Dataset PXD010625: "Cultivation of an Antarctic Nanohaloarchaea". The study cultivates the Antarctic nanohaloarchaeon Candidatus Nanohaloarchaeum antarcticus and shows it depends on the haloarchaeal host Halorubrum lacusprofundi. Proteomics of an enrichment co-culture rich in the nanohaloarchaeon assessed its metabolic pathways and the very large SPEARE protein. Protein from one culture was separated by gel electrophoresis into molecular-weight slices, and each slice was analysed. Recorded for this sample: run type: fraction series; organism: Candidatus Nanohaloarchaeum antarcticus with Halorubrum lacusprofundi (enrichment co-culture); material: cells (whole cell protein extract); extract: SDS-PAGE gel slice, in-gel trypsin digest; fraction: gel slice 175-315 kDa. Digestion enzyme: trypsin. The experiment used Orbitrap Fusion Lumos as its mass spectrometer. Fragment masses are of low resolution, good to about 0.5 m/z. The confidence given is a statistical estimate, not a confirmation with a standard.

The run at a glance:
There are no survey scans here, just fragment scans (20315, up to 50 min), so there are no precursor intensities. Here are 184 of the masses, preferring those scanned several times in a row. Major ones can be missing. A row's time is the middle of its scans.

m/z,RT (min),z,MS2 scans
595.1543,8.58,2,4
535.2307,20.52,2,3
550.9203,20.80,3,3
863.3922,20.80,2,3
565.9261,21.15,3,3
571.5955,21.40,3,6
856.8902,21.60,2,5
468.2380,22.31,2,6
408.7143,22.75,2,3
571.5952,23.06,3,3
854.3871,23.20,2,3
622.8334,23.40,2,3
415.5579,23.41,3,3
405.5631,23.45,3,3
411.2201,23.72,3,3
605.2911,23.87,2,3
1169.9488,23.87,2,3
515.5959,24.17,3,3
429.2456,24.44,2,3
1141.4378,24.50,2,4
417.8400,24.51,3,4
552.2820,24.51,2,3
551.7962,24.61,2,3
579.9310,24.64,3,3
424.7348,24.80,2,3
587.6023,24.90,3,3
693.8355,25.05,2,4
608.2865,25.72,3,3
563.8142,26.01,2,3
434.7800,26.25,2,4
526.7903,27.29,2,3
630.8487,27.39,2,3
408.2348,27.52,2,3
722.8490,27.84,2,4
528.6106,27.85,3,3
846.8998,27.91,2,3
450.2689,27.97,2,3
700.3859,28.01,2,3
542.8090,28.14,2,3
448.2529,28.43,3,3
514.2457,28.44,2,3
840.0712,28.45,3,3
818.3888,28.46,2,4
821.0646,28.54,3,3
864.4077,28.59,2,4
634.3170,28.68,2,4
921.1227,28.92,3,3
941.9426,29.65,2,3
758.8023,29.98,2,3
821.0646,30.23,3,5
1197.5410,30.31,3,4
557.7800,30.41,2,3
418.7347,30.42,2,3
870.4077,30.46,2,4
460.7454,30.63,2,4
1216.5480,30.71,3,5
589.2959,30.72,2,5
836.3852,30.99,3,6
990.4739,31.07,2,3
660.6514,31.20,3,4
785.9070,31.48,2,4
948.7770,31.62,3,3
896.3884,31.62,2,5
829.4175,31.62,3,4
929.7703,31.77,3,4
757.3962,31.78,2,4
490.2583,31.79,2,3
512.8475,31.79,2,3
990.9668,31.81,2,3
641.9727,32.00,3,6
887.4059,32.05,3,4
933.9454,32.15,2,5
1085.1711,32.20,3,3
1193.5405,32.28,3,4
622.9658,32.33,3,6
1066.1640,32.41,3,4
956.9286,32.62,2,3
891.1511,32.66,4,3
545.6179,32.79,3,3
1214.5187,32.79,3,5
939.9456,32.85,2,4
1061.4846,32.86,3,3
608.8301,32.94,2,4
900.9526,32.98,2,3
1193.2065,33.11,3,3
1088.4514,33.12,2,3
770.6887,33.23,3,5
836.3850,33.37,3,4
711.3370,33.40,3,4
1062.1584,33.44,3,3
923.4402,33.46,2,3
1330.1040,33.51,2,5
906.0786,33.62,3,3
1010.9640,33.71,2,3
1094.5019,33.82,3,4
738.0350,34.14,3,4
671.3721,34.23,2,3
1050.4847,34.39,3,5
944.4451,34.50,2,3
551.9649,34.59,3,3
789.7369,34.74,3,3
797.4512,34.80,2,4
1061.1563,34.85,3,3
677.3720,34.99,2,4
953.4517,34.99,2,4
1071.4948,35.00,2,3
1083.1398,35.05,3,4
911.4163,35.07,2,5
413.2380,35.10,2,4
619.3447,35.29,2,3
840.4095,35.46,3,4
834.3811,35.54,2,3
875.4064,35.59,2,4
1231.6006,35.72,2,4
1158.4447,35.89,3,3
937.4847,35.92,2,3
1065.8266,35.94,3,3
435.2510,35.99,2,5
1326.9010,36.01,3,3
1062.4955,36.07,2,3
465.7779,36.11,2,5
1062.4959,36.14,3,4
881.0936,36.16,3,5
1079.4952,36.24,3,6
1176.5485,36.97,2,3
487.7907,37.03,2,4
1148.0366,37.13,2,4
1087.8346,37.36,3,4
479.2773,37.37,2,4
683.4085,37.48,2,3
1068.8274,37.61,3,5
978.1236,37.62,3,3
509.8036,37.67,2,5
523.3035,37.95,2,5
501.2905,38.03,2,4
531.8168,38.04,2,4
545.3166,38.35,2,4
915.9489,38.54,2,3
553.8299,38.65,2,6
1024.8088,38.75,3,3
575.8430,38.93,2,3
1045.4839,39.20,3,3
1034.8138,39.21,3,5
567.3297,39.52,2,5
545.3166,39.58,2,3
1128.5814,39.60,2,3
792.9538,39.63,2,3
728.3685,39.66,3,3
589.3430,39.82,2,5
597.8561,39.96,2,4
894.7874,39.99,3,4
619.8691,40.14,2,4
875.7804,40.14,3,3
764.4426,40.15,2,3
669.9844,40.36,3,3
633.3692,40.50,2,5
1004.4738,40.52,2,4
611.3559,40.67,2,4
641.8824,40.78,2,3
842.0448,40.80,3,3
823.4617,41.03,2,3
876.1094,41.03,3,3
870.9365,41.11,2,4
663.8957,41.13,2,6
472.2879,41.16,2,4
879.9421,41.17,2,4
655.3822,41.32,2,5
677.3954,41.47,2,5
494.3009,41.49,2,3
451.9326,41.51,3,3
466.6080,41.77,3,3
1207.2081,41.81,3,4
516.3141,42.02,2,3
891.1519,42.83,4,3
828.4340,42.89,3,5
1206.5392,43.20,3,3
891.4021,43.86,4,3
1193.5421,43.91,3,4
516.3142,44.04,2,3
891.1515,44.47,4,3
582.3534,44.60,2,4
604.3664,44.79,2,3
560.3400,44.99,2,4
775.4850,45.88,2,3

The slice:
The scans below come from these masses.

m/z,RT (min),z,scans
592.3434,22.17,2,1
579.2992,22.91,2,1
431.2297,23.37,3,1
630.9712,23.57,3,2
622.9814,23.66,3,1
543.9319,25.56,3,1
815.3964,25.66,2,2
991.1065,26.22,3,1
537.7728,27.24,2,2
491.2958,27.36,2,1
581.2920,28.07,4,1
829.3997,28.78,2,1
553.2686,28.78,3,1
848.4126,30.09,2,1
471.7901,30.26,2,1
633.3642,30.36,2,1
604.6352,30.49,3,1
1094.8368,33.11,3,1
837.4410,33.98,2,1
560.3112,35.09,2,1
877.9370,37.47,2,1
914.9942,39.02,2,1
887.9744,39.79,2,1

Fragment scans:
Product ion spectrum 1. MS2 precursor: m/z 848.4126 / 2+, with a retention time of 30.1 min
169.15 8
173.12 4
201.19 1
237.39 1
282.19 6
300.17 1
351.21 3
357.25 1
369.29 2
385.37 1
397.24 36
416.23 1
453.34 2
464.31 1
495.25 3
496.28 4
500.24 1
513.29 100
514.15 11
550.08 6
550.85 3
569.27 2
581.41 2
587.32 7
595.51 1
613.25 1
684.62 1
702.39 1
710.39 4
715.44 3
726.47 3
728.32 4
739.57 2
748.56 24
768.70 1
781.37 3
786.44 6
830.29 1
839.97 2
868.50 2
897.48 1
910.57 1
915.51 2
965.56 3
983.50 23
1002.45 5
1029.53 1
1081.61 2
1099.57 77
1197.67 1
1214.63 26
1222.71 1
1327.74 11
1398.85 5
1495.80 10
Sequences that fit:
1. SIPALDPSEASDPPGSR	99%
Annotated peaks:
mz,ion
513.29,y5
1099.57,y11
1214.63,y12
748.56,y15²⁺
514.15,y5 13C
1327.74,y13
1495.80,y15
786.44,y8
1398.85,y14
1002.45,y10
173.12,a2
496.28,y5-NH3
781.37,b8
351.21,b4-H2O
495.25,y5-H2O
715.44,y7
915.51,y9
369.29,b4
739.57,y15-H2O²⁺
1081.61,y11-H2O
910.57,b9
201.19,b2
897.48,y9-H2O

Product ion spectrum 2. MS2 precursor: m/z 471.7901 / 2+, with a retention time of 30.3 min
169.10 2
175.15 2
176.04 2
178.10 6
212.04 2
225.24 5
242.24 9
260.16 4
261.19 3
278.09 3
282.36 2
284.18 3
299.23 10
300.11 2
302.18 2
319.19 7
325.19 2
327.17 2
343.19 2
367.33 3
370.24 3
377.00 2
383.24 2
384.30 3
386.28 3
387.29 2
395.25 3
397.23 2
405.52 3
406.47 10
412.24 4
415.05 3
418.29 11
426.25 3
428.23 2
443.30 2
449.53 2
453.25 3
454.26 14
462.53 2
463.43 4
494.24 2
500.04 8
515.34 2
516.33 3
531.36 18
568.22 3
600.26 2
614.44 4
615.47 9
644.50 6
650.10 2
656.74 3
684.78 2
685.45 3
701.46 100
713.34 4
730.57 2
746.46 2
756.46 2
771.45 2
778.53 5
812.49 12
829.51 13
Sequences that fit:
1. LQGLLVGSR	99%
Annotated peaks:
mz,ion
701.46,y7
531.36,y5
829.51,y8
812.49,y8-NH3
418.29,y4
406.47,y8-H2O²⁺
299.23,b3
242.24,b2
319.19,y3
644.50,y6
225.24,b2-NH3
412.24,b4
395.25,b4-NH3
384.30,a4
175.15,y1
302.18,y3-NH3

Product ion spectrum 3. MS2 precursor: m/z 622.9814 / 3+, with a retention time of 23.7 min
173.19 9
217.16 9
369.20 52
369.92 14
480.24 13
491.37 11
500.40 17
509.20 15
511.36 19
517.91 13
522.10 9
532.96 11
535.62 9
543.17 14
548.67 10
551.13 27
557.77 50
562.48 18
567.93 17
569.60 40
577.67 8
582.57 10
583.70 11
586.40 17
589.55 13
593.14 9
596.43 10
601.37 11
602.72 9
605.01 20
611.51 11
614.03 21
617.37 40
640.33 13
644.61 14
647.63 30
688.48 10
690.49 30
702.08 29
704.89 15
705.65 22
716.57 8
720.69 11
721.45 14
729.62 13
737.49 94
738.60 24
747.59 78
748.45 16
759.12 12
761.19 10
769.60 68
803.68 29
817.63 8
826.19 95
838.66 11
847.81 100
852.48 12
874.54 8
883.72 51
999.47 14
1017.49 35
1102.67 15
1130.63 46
Sequences that fit:
1. TDLEDARESIPEHKAR	99%
Annotated peaks:
mz,ion
826.19,y14²⁺
737.49,y6
747.59,b13²⁺
769.60,y13²⁺
369.20,y6²⁺
883.72,y15²⁺
1130.63,b10
617.37,p-H2O³⁺
1017.49,b9
647.63,y11²⁺
738.60,y6 13C
511.36,y4
500.40,b9-H2O²⁺
704.89,y12²⁺
509.20,b9²⁺
640.33,y5
589.55,y15³⁺
217.16,b2

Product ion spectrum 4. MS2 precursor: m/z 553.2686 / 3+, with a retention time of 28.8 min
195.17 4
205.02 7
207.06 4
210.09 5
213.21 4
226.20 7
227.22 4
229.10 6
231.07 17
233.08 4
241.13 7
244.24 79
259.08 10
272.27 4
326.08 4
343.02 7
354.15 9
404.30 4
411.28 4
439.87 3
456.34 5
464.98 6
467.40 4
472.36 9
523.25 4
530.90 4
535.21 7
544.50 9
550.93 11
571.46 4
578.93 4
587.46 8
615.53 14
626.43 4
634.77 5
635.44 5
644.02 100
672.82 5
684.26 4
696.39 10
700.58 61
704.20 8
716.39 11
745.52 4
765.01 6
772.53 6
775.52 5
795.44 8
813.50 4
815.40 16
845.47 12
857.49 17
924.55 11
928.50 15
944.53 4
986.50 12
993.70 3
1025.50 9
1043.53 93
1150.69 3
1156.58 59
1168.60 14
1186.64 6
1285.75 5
Sequences that fit:
1. EELGERVEEDIDPK	99%
Annotated peaks:
mz,ion
644.02,y11²⁺
244.24,y2
700.58,y12²⁺
231.07,a2
1168.60,b10-H2O
615.53,y10²⁺
845.47,y7
550.93,y9²⁺
924.55,b8-H2O
716.39,y6
259.08,b2
696.39,b6-H2O
354.15,b3-H2O
472.36,y4
795.44,b7-H2O
587.46,y5
226.20,y2-H2O
241.13,b2-H2O
765.01,y13²⁺
1186.64,b10
944.53,y8
411.28,b4-H2O
813.50,b7

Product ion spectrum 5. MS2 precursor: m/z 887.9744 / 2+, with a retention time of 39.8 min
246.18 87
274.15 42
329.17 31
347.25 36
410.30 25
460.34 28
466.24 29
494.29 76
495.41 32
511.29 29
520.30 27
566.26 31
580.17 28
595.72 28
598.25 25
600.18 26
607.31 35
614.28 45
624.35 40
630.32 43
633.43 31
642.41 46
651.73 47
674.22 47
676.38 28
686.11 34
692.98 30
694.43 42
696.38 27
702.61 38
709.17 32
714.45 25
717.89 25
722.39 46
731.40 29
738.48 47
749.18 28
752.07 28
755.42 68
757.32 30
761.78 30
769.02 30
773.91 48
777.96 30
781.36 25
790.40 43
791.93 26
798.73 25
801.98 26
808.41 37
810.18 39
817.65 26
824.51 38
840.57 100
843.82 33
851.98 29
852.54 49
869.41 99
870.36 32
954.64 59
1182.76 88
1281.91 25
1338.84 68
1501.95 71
Sequences that fit:
1. C(cam)IYGVDLNPLAVELAK	99%
Annotated peaks:
mz,ion
840.57,y8
1182.76,y11
246.18,a2
494.29,b4
1501.95,y14
1338.84,y13
954.64,y9
630.32,y6
274.15,b2
495.41,b4 13C
466.24,a4
460.34,y4
1281.91,y12

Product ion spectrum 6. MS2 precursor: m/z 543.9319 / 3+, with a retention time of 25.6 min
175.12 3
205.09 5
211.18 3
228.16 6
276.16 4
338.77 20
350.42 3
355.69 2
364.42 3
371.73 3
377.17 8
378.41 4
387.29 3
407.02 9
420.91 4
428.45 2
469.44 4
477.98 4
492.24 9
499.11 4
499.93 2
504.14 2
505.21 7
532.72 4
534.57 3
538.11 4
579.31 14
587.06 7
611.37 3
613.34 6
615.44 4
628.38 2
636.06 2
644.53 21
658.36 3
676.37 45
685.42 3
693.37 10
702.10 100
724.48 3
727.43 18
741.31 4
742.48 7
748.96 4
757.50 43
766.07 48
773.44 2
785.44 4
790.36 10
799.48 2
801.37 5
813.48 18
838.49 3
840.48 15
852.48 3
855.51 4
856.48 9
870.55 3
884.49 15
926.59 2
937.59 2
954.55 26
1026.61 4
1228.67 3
Sequences that fit:
1. VQDDRLLNPSDSDR	99%
Annotated peaks:
mz,ion
702.10,y12²⁺
766.07,y13²⁺
676.37,y6
954.55,b8
644.53,y11²⁺
338.77,y6²⁺
727.43,b6
840.48,b7
579.31,y5
790.36,y7
492.24,y4
377.17,y3
587.06,y10²⁺
228.16,b2
477.98,b8²⁺
420.91,b7²⁺
175.12,y1
658.36,y6-H2O
211.18,b2-NH3

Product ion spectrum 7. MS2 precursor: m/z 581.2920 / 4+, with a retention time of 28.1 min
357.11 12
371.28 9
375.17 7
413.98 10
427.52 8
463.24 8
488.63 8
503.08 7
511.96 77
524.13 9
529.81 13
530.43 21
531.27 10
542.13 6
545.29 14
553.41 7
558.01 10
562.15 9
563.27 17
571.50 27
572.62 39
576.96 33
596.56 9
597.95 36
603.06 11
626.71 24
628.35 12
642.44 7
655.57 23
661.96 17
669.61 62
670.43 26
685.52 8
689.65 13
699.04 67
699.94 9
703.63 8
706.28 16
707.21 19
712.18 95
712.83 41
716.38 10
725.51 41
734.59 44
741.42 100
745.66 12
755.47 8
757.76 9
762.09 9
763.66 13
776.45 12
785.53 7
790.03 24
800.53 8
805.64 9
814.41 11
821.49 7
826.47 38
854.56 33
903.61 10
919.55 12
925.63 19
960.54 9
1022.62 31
Sequences that fit:
1. LREGDVALASDGDPVTGHGELGR as its M+1 isotope	99%
Annotated peaks:
mz,ion
741.42,b7
511.96,y10²⁺
699.04,y14²⁺ or b14²⁺
734.59,y15²⁺
725.51,y7
826.47,y8
597.95,y12²⁺
854.56,b8
576.96,p-H2O⁴⁺
1022.62,y10
571.50,b5
790.03,b16-H2O²⁺
655.57,y13²⁺
925.63,b9 or y9
413.98,y8²⁺
371.28,a3 or b7²⁺
642.44,a6
553.41,b5-H2O

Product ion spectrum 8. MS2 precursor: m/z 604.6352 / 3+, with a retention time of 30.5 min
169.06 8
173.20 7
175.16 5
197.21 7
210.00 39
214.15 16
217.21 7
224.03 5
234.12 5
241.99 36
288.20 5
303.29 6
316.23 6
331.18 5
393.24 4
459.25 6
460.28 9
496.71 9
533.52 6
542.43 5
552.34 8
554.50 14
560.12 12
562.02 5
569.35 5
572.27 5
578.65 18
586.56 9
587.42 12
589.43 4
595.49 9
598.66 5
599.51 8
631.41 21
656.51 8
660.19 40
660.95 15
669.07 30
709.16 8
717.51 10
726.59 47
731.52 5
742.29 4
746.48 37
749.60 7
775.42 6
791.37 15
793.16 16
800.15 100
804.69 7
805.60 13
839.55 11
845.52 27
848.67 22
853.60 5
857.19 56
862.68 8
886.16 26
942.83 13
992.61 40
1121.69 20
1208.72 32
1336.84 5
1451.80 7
Sequences that fit:
1. VNFDQSEFVDSQKLR	99%
Annotated peaks:
mz,ion
800.15,y13²⁺
857.19,y14²⁺
726.59,y12²⁺
992.61,y8
746.48,y6
1208.72,y10
669.07,y11²⁺
845.52,y7
631.41,y5
1121.69,y9
214.15,b2
717.51,y12-H2O²⁺
496.71,y8²⁺
552.34,y9-H2O²⁺
1451.80,y12
197.21,b2-NH3
316.23,y5²⁺
459.25,b4-NH3
598.66,p-H2O³⁺
175.16,y1
288.20,y2
1336.84,y11

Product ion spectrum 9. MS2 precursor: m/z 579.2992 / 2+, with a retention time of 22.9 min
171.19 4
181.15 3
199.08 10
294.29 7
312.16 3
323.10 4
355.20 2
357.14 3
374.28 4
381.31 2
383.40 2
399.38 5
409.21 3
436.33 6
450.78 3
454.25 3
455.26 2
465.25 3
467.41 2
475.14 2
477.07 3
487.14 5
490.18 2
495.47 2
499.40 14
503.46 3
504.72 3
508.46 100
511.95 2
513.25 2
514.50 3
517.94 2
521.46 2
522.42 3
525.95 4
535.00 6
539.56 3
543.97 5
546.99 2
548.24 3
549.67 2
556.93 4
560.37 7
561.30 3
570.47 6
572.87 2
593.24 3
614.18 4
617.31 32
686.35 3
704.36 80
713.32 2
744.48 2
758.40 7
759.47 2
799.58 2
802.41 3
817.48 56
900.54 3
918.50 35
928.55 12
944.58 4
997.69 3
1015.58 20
Sequences that fit:
1. AAPTLSGGEAQR	99%
Annotated peaks:
mz,ion
508.46,y10²⁺
704.36,y7
817.48,y8
918.50,y9
617.31,y6
1015.58,y10
499.40,y10-H2O²⁺
560.37,y5
436.33,b5-H2O
543.97,y11²⁺
374.28,y3
561.30,y5 13C
686.35,y7-H2O
900.54,y9-H2O
454.25,b5
503.46,y4

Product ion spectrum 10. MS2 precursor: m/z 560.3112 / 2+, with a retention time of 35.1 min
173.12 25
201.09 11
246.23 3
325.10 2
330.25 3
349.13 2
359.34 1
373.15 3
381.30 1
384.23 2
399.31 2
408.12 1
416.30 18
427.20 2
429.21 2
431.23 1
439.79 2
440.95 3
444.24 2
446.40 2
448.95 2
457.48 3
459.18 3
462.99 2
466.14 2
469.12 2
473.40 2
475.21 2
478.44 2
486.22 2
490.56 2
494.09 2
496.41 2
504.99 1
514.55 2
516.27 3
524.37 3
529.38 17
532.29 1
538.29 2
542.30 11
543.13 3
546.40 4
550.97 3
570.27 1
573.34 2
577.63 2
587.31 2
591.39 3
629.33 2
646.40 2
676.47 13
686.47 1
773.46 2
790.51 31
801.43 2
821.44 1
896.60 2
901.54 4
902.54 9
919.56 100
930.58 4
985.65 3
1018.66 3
Sequences that fit:
1. TVENFLGLAR	99%
Annotated peaks:
mz,ion
919.56,y8
790.51,y7
173.12,a2
416.30,y4
529.38,y5
676.47,y6
201.09,b2
902.54,y8-NH3
901.54,y8-H2O
591.39,b5
1018.66,y9
330.25,b3
246.23,y2
444.24,b4
773.46,y7-NH3

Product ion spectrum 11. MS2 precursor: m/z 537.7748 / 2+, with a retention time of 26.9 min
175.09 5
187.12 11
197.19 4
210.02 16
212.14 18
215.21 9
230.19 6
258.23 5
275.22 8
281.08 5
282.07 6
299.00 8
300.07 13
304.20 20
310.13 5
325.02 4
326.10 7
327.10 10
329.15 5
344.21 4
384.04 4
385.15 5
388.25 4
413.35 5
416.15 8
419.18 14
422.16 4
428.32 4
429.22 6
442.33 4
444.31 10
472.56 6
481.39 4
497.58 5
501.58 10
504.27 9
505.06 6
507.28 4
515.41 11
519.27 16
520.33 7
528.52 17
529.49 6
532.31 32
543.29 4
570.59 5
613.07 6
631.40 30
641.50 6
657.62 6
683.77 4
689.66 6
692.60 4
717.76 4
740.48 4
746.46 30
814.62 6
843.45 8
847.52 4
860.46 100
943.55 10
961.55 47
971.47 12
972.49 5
Sequences that fit:
1. LTNDVLDER	99%
Annotated peaks:
mz,ion
860.46,y7
961.55,y8
532.31,y4
631.40,y5
746.46,y6
304.20,y2
419.18,y3
187.12,a2
444.31,b4
943.55,y8-H2O
215.21,b2
843.45,y7-NH3
329.15,b3
175.09,y1
543.29,b5
197.19,b2-H2O
481.39,y8²⁺

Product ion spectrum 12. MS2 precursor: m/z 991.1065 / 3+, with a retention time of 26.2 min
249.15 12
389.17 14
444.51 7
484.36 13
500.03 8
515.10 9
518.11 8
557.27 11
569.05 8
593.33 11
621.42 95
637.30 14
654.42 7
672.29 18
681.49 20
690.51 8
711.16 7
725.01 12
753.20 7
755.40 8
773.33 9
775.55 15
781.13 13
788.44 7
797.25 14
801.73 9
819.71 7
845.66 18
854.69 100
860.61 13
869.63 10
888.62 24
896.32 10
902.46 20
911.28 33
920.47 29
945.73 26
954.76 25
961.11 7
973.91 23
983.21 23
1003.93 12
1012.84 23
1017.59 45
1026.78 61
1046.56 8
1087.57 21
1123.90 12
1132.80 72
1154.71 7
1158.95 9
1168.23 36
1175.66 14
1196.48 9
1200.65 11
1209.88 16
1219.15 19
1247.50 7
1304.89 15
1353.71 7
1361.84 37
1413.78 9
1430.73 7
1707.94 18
Sequences that fit:
1. VRVEHPGIGTEGESGSDISGSPDATGDDTE	99%
Annotated peaks:
mz,ion
854.69,b17²⁺
621.42,b5
1132.80,b23²⁺
1026.78,b21²⁺
1017.59,b21-H2O²⁺
1361.84,b13
1168.23,b24²⁺
911.28,b18²⁺
920.47,y9
945.73,b9 or b19-H2O²⁺
954.76,b19²⁺
888.62,b8
983.21,b20²⁺
681.49,b13²⁺
845.66,b17-H2O²⁺
1707.94,b17
1209.88,b25-H2O²⁺
775.55,b7
1304.89,b27²⁺
637.30,y6
1175.66,b11
797.25,b16²⁺
484.36,b4
860.61,a8
725.01,b14²⁺
249.15,y2
1046.56,b10 or y11-H2O
1247.50,b26²⁺
1430.73,b14-H2O

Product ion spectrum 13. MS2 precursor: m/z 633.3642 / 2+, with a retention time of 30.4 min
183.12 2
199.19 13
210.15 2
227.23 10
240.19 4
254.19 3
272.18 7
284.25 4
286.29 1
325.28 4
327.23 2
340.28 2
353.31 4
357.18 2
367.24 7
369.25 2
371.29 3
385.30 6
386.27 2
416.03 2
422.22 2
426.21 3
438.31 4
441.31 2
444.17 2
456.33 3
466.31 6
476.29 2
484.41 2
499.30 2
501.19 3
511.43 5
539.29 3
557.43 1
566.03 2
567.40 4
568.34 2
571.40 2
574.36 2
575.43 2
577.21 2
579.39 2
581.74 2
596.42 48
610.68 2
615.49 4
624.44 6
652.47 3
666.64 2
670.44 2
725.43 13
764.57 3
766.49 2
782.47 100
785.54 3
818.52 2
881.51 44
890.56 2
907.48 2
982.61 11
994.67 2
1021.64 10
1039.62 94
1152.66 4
Sequences that fit:
1. LLGTVGEPINPR	99%
Annotated peaks:
mz,ion
782.47,y7
1039.62,y10
596.42,y5
881.51,y8
199.19,a2
725.43,y6
982.61,y9
227.23,b2
1021.64,y10-H2O
272.18,y2
367.24,b4-H2O
385.30,b4
624.44,p-H2O²⁺
466.31,b5-H2O
1152.66,y11
284.25,b3
456.33,a5
764.57,y7-H2O
652.47,b7-H2O
254.19,y2-H2O
484.41,b5
386.27,y3
670.44,b7

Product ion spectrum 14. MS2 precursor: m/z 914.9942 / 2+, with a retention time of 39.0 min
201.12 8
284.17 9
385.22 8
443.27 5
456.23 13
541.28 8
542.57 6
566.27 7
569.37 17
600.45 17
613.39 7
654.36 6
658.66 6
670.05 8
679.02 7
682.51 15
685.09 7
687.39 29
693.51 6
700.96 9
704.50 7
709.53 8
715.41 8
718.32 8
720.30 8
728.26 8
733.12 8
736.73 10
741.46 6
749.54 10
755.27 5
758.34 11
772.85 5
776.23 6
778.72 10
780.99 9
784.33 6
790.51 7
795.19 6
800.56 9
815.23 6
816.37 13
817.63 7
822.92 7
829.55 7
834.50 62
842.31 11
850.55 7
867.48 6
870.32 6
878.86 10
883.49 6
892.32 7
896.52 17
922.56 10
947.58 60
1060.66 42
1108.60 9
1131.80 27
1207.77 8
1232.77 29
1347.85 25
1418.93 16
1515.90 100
Sequences that fit:
1. EAIPADTALLFSGVATPR	99%
Annotated peaks:
mz,ion
1515.90,y15
834.50,y8
947.58,y9
1060.66,y10
687.39,y7
1232.77,y12
1131.80,y11
1347.85,y13
600.45,y6
569.37,a6
1418.93,y14
758.34,y15²⁺
749.54,y15-H2O²⁺
700.96,y14-H2O²⁺
201.12,b2
850.55,y17²⁺
817.63,y8-NH3
741.46,a8
815.23,y16²⁺

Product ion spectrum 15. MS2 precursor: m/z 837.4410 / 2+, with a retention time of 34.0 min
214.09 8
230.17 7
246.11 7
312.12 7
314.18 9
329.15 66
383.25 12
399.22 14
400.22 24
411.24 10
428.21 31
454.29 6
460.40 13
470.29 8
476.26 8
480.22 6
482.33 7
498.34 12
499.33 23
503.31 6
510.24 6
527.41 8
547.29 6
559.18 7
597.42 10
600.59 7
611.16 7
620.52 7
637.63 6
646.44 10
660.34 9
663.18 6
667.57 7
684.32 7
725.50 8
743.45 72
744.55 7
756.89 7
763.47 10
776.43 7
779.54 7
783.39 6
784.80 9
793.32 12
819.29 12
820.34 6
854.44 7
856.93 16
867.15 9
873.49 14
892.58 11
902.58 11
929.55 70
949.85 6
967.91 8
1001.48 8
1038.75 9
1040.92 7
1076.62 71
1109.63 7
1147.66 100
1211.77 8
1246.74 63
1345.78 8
Sequences that fit:
1. VNDVVAFGEPSVDVVK	99%
Annotated peaks:
mz,ion
1147.66,y11
743.45,y7
1076.62,y10
929.55,y9
329.15,b3
1246.74,y12
428.21,b4
400.22,a4
499.33,a5
460.40,y4
411.24,b4-NH3
646.44,y6
527.41,b5
1345.78,y13
725.50,y7-H2O
214.09,b2
312.12,b3-NH3
854.44,y8-H2O
246.11,y2
744.55,y7 13C
510.24,b5-NH3

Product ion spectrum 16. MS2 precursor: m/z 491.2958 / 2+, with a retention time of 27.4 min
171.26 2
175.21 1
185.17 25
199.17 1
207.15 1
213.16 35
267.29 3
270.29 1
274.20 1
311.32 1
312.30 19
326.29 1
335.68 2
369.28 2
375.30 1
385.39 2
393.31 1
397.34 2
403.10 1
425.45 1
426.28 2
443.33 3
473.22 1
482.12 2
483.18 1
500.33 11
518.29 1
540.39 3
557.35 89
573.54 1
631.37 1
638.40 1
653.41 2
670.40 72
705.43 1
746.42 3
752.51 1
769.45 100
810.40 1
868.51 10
Sequences that fit:
1. IVVIGGGPNR	99%
Annotated peaks:
mz,ion
769.45,y8
557.35,y6
670.40,y7
213.16,b2
185.17,a2
312.30,b3
500.33,y5
868.51,y9
540.39,y6-NH3
443.33,y4
385.39,y8²⁺
369.28,y3-NH3
335.68,y7²⁺
653.41,y7-NH3

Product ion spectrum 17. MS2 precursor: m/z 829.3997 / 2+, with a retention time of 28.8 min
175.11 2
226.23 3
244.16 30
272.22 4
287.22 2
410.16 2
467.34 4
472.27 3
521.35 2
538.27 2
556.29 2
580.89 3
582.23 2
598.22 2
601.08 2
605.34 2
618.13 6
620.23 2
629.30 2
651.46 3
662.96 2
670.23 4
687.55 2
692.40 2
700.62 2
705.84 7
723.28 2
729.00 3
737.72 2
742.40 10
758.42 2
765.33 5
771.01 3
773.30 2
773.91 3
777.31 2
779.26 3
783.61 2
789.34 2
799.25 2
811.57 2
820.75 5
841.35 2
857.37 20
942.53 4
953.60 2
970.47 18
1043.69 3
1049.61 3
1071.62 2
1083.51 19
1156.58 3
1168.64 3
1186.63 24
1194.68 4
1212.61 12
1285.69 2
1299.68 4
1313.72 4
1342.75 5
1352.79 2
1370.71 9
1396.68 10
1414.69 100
Same neutral mass as scan 4, in a different charge state and at about the same time. Recurring here: scan 4's b10, y2 and y4.
Sequences that fit:
1. EELGERVEEDIDPK	98%
Annotated peaks:
mz,ion
1414.69,b12
244.16,y2
1186.63,b10
1083.51,y9-NH3
1212.61,y10-NH3
1396.68,b12-H2O
1299.68,b11
942.53,b8
1168.64,b10-H2O
226.23,y2-H2O
472.27,y4
1071.62,b9

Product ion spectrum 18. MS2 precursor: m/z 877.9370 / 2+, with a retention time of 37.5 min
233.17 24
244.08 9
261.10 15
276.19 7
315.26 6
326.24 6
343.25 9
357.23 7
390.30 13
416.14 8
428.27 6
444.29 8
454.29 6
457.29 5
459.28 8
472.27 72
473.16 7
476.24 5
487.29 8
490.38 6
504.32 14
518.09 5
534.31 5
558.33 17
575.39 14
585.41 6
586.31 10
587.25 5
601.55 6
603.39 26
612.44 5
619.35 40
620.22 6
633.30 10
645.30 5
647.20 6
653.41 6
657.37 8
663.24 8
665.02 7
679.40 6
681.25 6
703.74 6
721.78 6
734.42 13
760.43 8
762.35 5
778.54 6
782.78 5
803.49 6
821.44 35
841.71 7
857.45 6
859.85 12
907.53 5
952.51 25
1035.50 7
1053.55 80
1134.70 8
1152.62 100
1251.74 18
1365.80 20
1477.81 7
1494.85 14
Sequences that fit:
1. FLENVVTMSDFPVEK	99%
Annotated peaks:
mz,ion
1152.62,y10
1053.55,y9
472.27,y4
619.35,y5
821.44,y7
603.39,b5
952.51,y8
233.17,a2
1365.80,y12
1251.74,y11
261.10,b2
1494.85,y13
504.32,b4
575.39,a5
734.42,y6
390.30,b3
586.31,b5-NH3
487.29,b4-NH3
1134.70,y10-H2O
1477.81,y13-NH3
357.23,y3-H2O
276.19,y2
1035.50,y9-H2O
473.16,y4 13C
620.22,y5 13C
454.29,y4-H2O
585.41,b5-H2O
476.24,a4

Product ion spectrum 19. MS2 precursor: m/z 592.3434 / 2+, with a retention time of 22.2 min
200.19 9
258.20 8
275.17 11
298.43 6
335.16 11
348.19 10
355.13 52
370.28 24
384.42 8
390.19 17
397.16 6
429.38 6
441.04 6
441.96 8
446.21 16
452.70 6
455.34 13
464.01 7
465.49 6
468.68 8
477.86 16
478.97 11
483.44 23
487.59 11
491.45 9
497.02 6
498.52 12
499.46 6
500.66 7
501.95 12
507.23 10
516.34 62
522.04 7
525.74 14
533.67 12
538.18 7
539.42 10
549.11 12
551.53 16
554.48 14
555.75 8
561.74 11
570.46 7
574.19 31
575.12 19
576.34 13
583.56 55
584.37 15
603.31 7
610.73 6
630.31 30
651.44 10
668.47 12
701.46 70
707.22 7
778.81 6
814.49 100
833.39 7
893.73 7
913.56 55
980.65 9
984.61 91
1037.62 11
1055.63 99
Sequences that fit:
1. KAAVLANPAGSGK	99%
Annotated peaks:
mz,ion
814.49,y9
1055.63,y12
984.61,y11
701.46,y8
516.34,y6
913.56,y10
583.56,p-H2O²⁺
630.31,y7
370.28,b4
483.44,b5
554.48,b6
455.34,a5
668.47,b7
1037.62,b12
348.19,y4
651.44,b7-NH3
980.65,b11
200.19,b2
893.73,b10
465.49,b5-H2O

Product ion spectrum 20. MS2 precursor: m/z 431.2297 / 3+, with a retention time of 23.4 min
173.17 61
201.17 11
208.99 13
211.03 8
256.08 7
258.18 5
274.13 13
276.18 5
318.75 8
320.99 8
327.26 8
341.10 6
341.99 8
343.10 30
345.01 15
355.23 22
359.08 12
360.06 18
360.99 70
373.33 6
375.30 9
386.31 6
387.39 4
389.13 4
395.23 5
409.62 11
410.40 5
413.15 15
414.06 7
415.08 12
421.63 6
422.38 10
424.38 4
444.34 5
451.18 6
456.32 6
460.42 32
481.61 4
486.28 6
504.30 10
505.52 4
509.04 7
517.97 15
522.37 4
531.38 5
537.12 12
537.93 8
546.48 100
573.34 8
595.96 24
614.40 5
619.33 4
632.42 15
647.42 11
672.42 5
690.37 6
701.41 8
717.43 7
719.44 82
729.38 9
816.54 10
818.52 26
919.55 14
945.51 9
Sequences that fit:
1. TVGDTVSKEVEK	99%
Annotated peaks:
mz,ion
546.48,y10²⁺
719.44,y6
173.17,a2
460.42,y8²⁺
818.52,y7
595.96,y11²⁺
355.23,b4-H2O
360.06,y6²⁺
517.97,y9²⁺
632.42,y5
919.55,y8
201.17,b2
409.62,y7²⁺
504.30,y4
375.30,y3
573.34,b6 or b11²⁺
701.41,y6-H2O
486.28,y4-H2O
456.32,b5-H2O
373.33,b4
276.18,y2
614.40,y5-H2O

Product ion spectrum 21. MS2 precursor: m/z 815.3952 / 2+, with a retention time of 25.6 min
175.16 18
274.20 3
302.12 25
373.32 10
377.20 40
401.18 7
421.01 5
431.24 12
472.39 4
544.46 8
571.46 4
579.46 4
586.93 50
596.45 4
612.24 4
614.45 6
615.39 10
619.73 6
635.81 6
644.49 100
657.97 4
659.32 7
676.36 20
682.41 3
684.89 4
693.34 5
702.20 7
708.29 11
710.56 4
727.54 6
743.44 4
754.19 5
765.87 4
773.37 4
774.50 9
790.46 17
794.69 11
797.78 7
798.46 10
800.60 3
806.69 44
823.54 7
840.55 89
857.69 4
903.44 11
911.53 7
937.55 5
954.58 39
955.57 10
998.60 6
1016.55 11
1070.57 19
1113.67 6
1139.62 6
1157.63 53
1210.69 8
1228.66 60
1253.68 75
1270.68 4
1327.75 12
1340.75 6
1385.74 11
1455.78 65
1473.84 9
The same neutral mass as scan 6, in a different charge state and at about the same time. Recurring here: that scan's y1, y3, y5, y6, y7, y10²⁺, y11²⁺ and y13²⁺.
Sequences that fit:
1. VQDDRLLNPSDSDR	99%
Annotated peaks:
mz,ion
644.49,y11²⁺
840.55,b7
1253.68,b11
1455.78,b13
586.93,y10²⁺
806.69,p-H2O²⁺
377.20,y3
954.58,b8
676.36,y6
175.16,y1
790.46,y7
1016.55,y9
1385.74,y12-NH3
903.44,y8
955.57,b8 13C
659.32,y6-NH3
823.54,b7-NH3
727.54,b6
998.60,y9-H2O
614.45,b5
1340.75,b12
937.55,b8-NH3
765.87,y13²⁺
773.37,y7-NH3
1270.68,y11-NH3
596.45,b5-H2O
579.46,y5

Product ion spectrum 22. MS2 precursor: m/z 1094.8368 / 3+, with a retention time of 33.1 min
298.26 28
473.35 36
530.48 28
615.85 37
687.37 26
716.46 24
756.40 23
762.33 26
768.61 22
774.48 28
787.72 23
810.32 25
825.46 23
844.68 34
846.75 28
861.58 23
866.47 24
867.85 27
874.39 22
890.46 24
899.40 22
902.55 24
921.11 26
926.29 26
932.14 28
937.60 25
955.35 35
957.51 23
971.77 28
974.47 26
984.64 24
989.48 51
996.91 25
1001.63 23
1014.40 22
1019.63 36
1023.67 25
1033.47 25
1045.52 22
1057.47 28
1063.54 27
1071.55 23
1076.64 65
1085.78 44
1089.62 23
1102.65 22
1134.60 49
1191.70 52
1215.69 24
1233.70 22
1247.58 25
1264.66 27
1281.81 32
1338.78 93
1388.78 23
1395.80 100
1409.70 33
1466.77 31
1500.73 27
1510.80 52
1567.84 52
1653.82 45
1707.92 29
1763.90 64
Sequences that fit: no peptide assigned

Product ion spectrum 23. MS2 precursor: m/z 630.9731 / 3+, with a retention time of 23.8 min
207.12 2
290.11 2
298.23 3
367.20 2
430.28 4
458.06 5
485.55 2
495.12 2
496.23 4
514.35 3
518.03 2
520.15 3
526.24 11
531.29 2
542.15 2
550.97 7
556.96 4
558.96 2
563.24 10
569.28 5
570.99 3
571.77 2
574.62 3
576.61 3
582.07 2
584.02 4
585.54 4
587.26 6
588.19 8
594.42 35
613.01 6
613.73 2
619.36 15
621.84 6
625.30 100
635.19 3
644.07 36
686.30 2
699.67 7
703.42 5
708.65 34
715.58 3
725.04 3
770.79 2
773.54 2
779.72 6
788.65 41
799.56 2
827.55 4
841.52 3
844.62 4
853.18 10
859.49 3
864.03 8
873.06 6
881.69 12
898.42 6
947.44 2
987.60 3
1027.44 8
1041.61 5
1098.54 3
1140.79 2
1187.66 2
Sequences that fit:
1. EGEC(cam)EVSLKRPVC(cam)AEK	99%
Annotated peaks:
mz,ion
625.30,p-H2O³⁺
788.65,y13²⁺
644.07,y11²⁺
594.42,y10²⁺
708.65,y12²⁺
881.69,y15²⁺
526.24,y13³⁺
563.24,y14-H2O³⁺
853.18,y14²⁺
864.03,b15-H2O²⁺
588.19,y15³⁺ or y5-H2O
550.97,y9²⁺
587.26,b5-H2O
703.42,y6
458.06,b4-H2O
841.52,y7-H2O
859.49,y7
987.60,y8
1187.66,y10

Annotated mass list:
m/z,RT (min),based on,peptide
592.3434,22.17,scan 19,KAAVLANPAGSGK
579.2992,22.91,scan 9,AAPTLSGGEAQR
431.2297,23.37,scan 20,TVGDTVSKEVEK
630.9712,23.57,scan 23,EGEC(cam)EVSLKRPVC(cam)AEK
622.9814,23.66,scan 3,TDLEDARESIPEHKAR
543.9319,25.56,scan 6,VQDDRLLNPSDSDR
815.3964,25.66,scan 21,VQDDRLLNPSDSDR
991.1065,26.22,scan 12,VRVEHPGIGTEGESGSDISGSPDATGDDTE
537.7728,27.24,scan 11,LTNDVLDER
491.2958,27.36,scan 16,IVVIGGGPNR
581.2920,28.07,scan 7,LREGDVALASDGDPVTGHGELGR as its M+1 isotope
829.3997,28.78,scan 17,EELGERVEEDIDPK
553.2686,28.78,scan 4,EELGERVEEDIDPK
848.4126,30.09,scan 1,SIPALDPSEASDPPGSR
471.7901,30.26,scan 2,LQGLLVGSR
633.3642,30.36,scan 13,LLGTVGEPINPR
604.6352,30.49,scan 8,VNFDQSEFVDSQKLR
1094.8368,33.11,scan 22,not assigned
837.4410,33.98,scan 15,VNDVVAFGEPSVDVVK
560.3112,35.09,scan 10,TVENFLGLAR
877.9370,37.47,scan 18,FLENVVTMSDFPVEK
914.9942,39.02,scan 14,EAIPADTALLFSGVATPR
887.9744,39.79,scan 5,C(cam)IYGVDLNPLAVELAK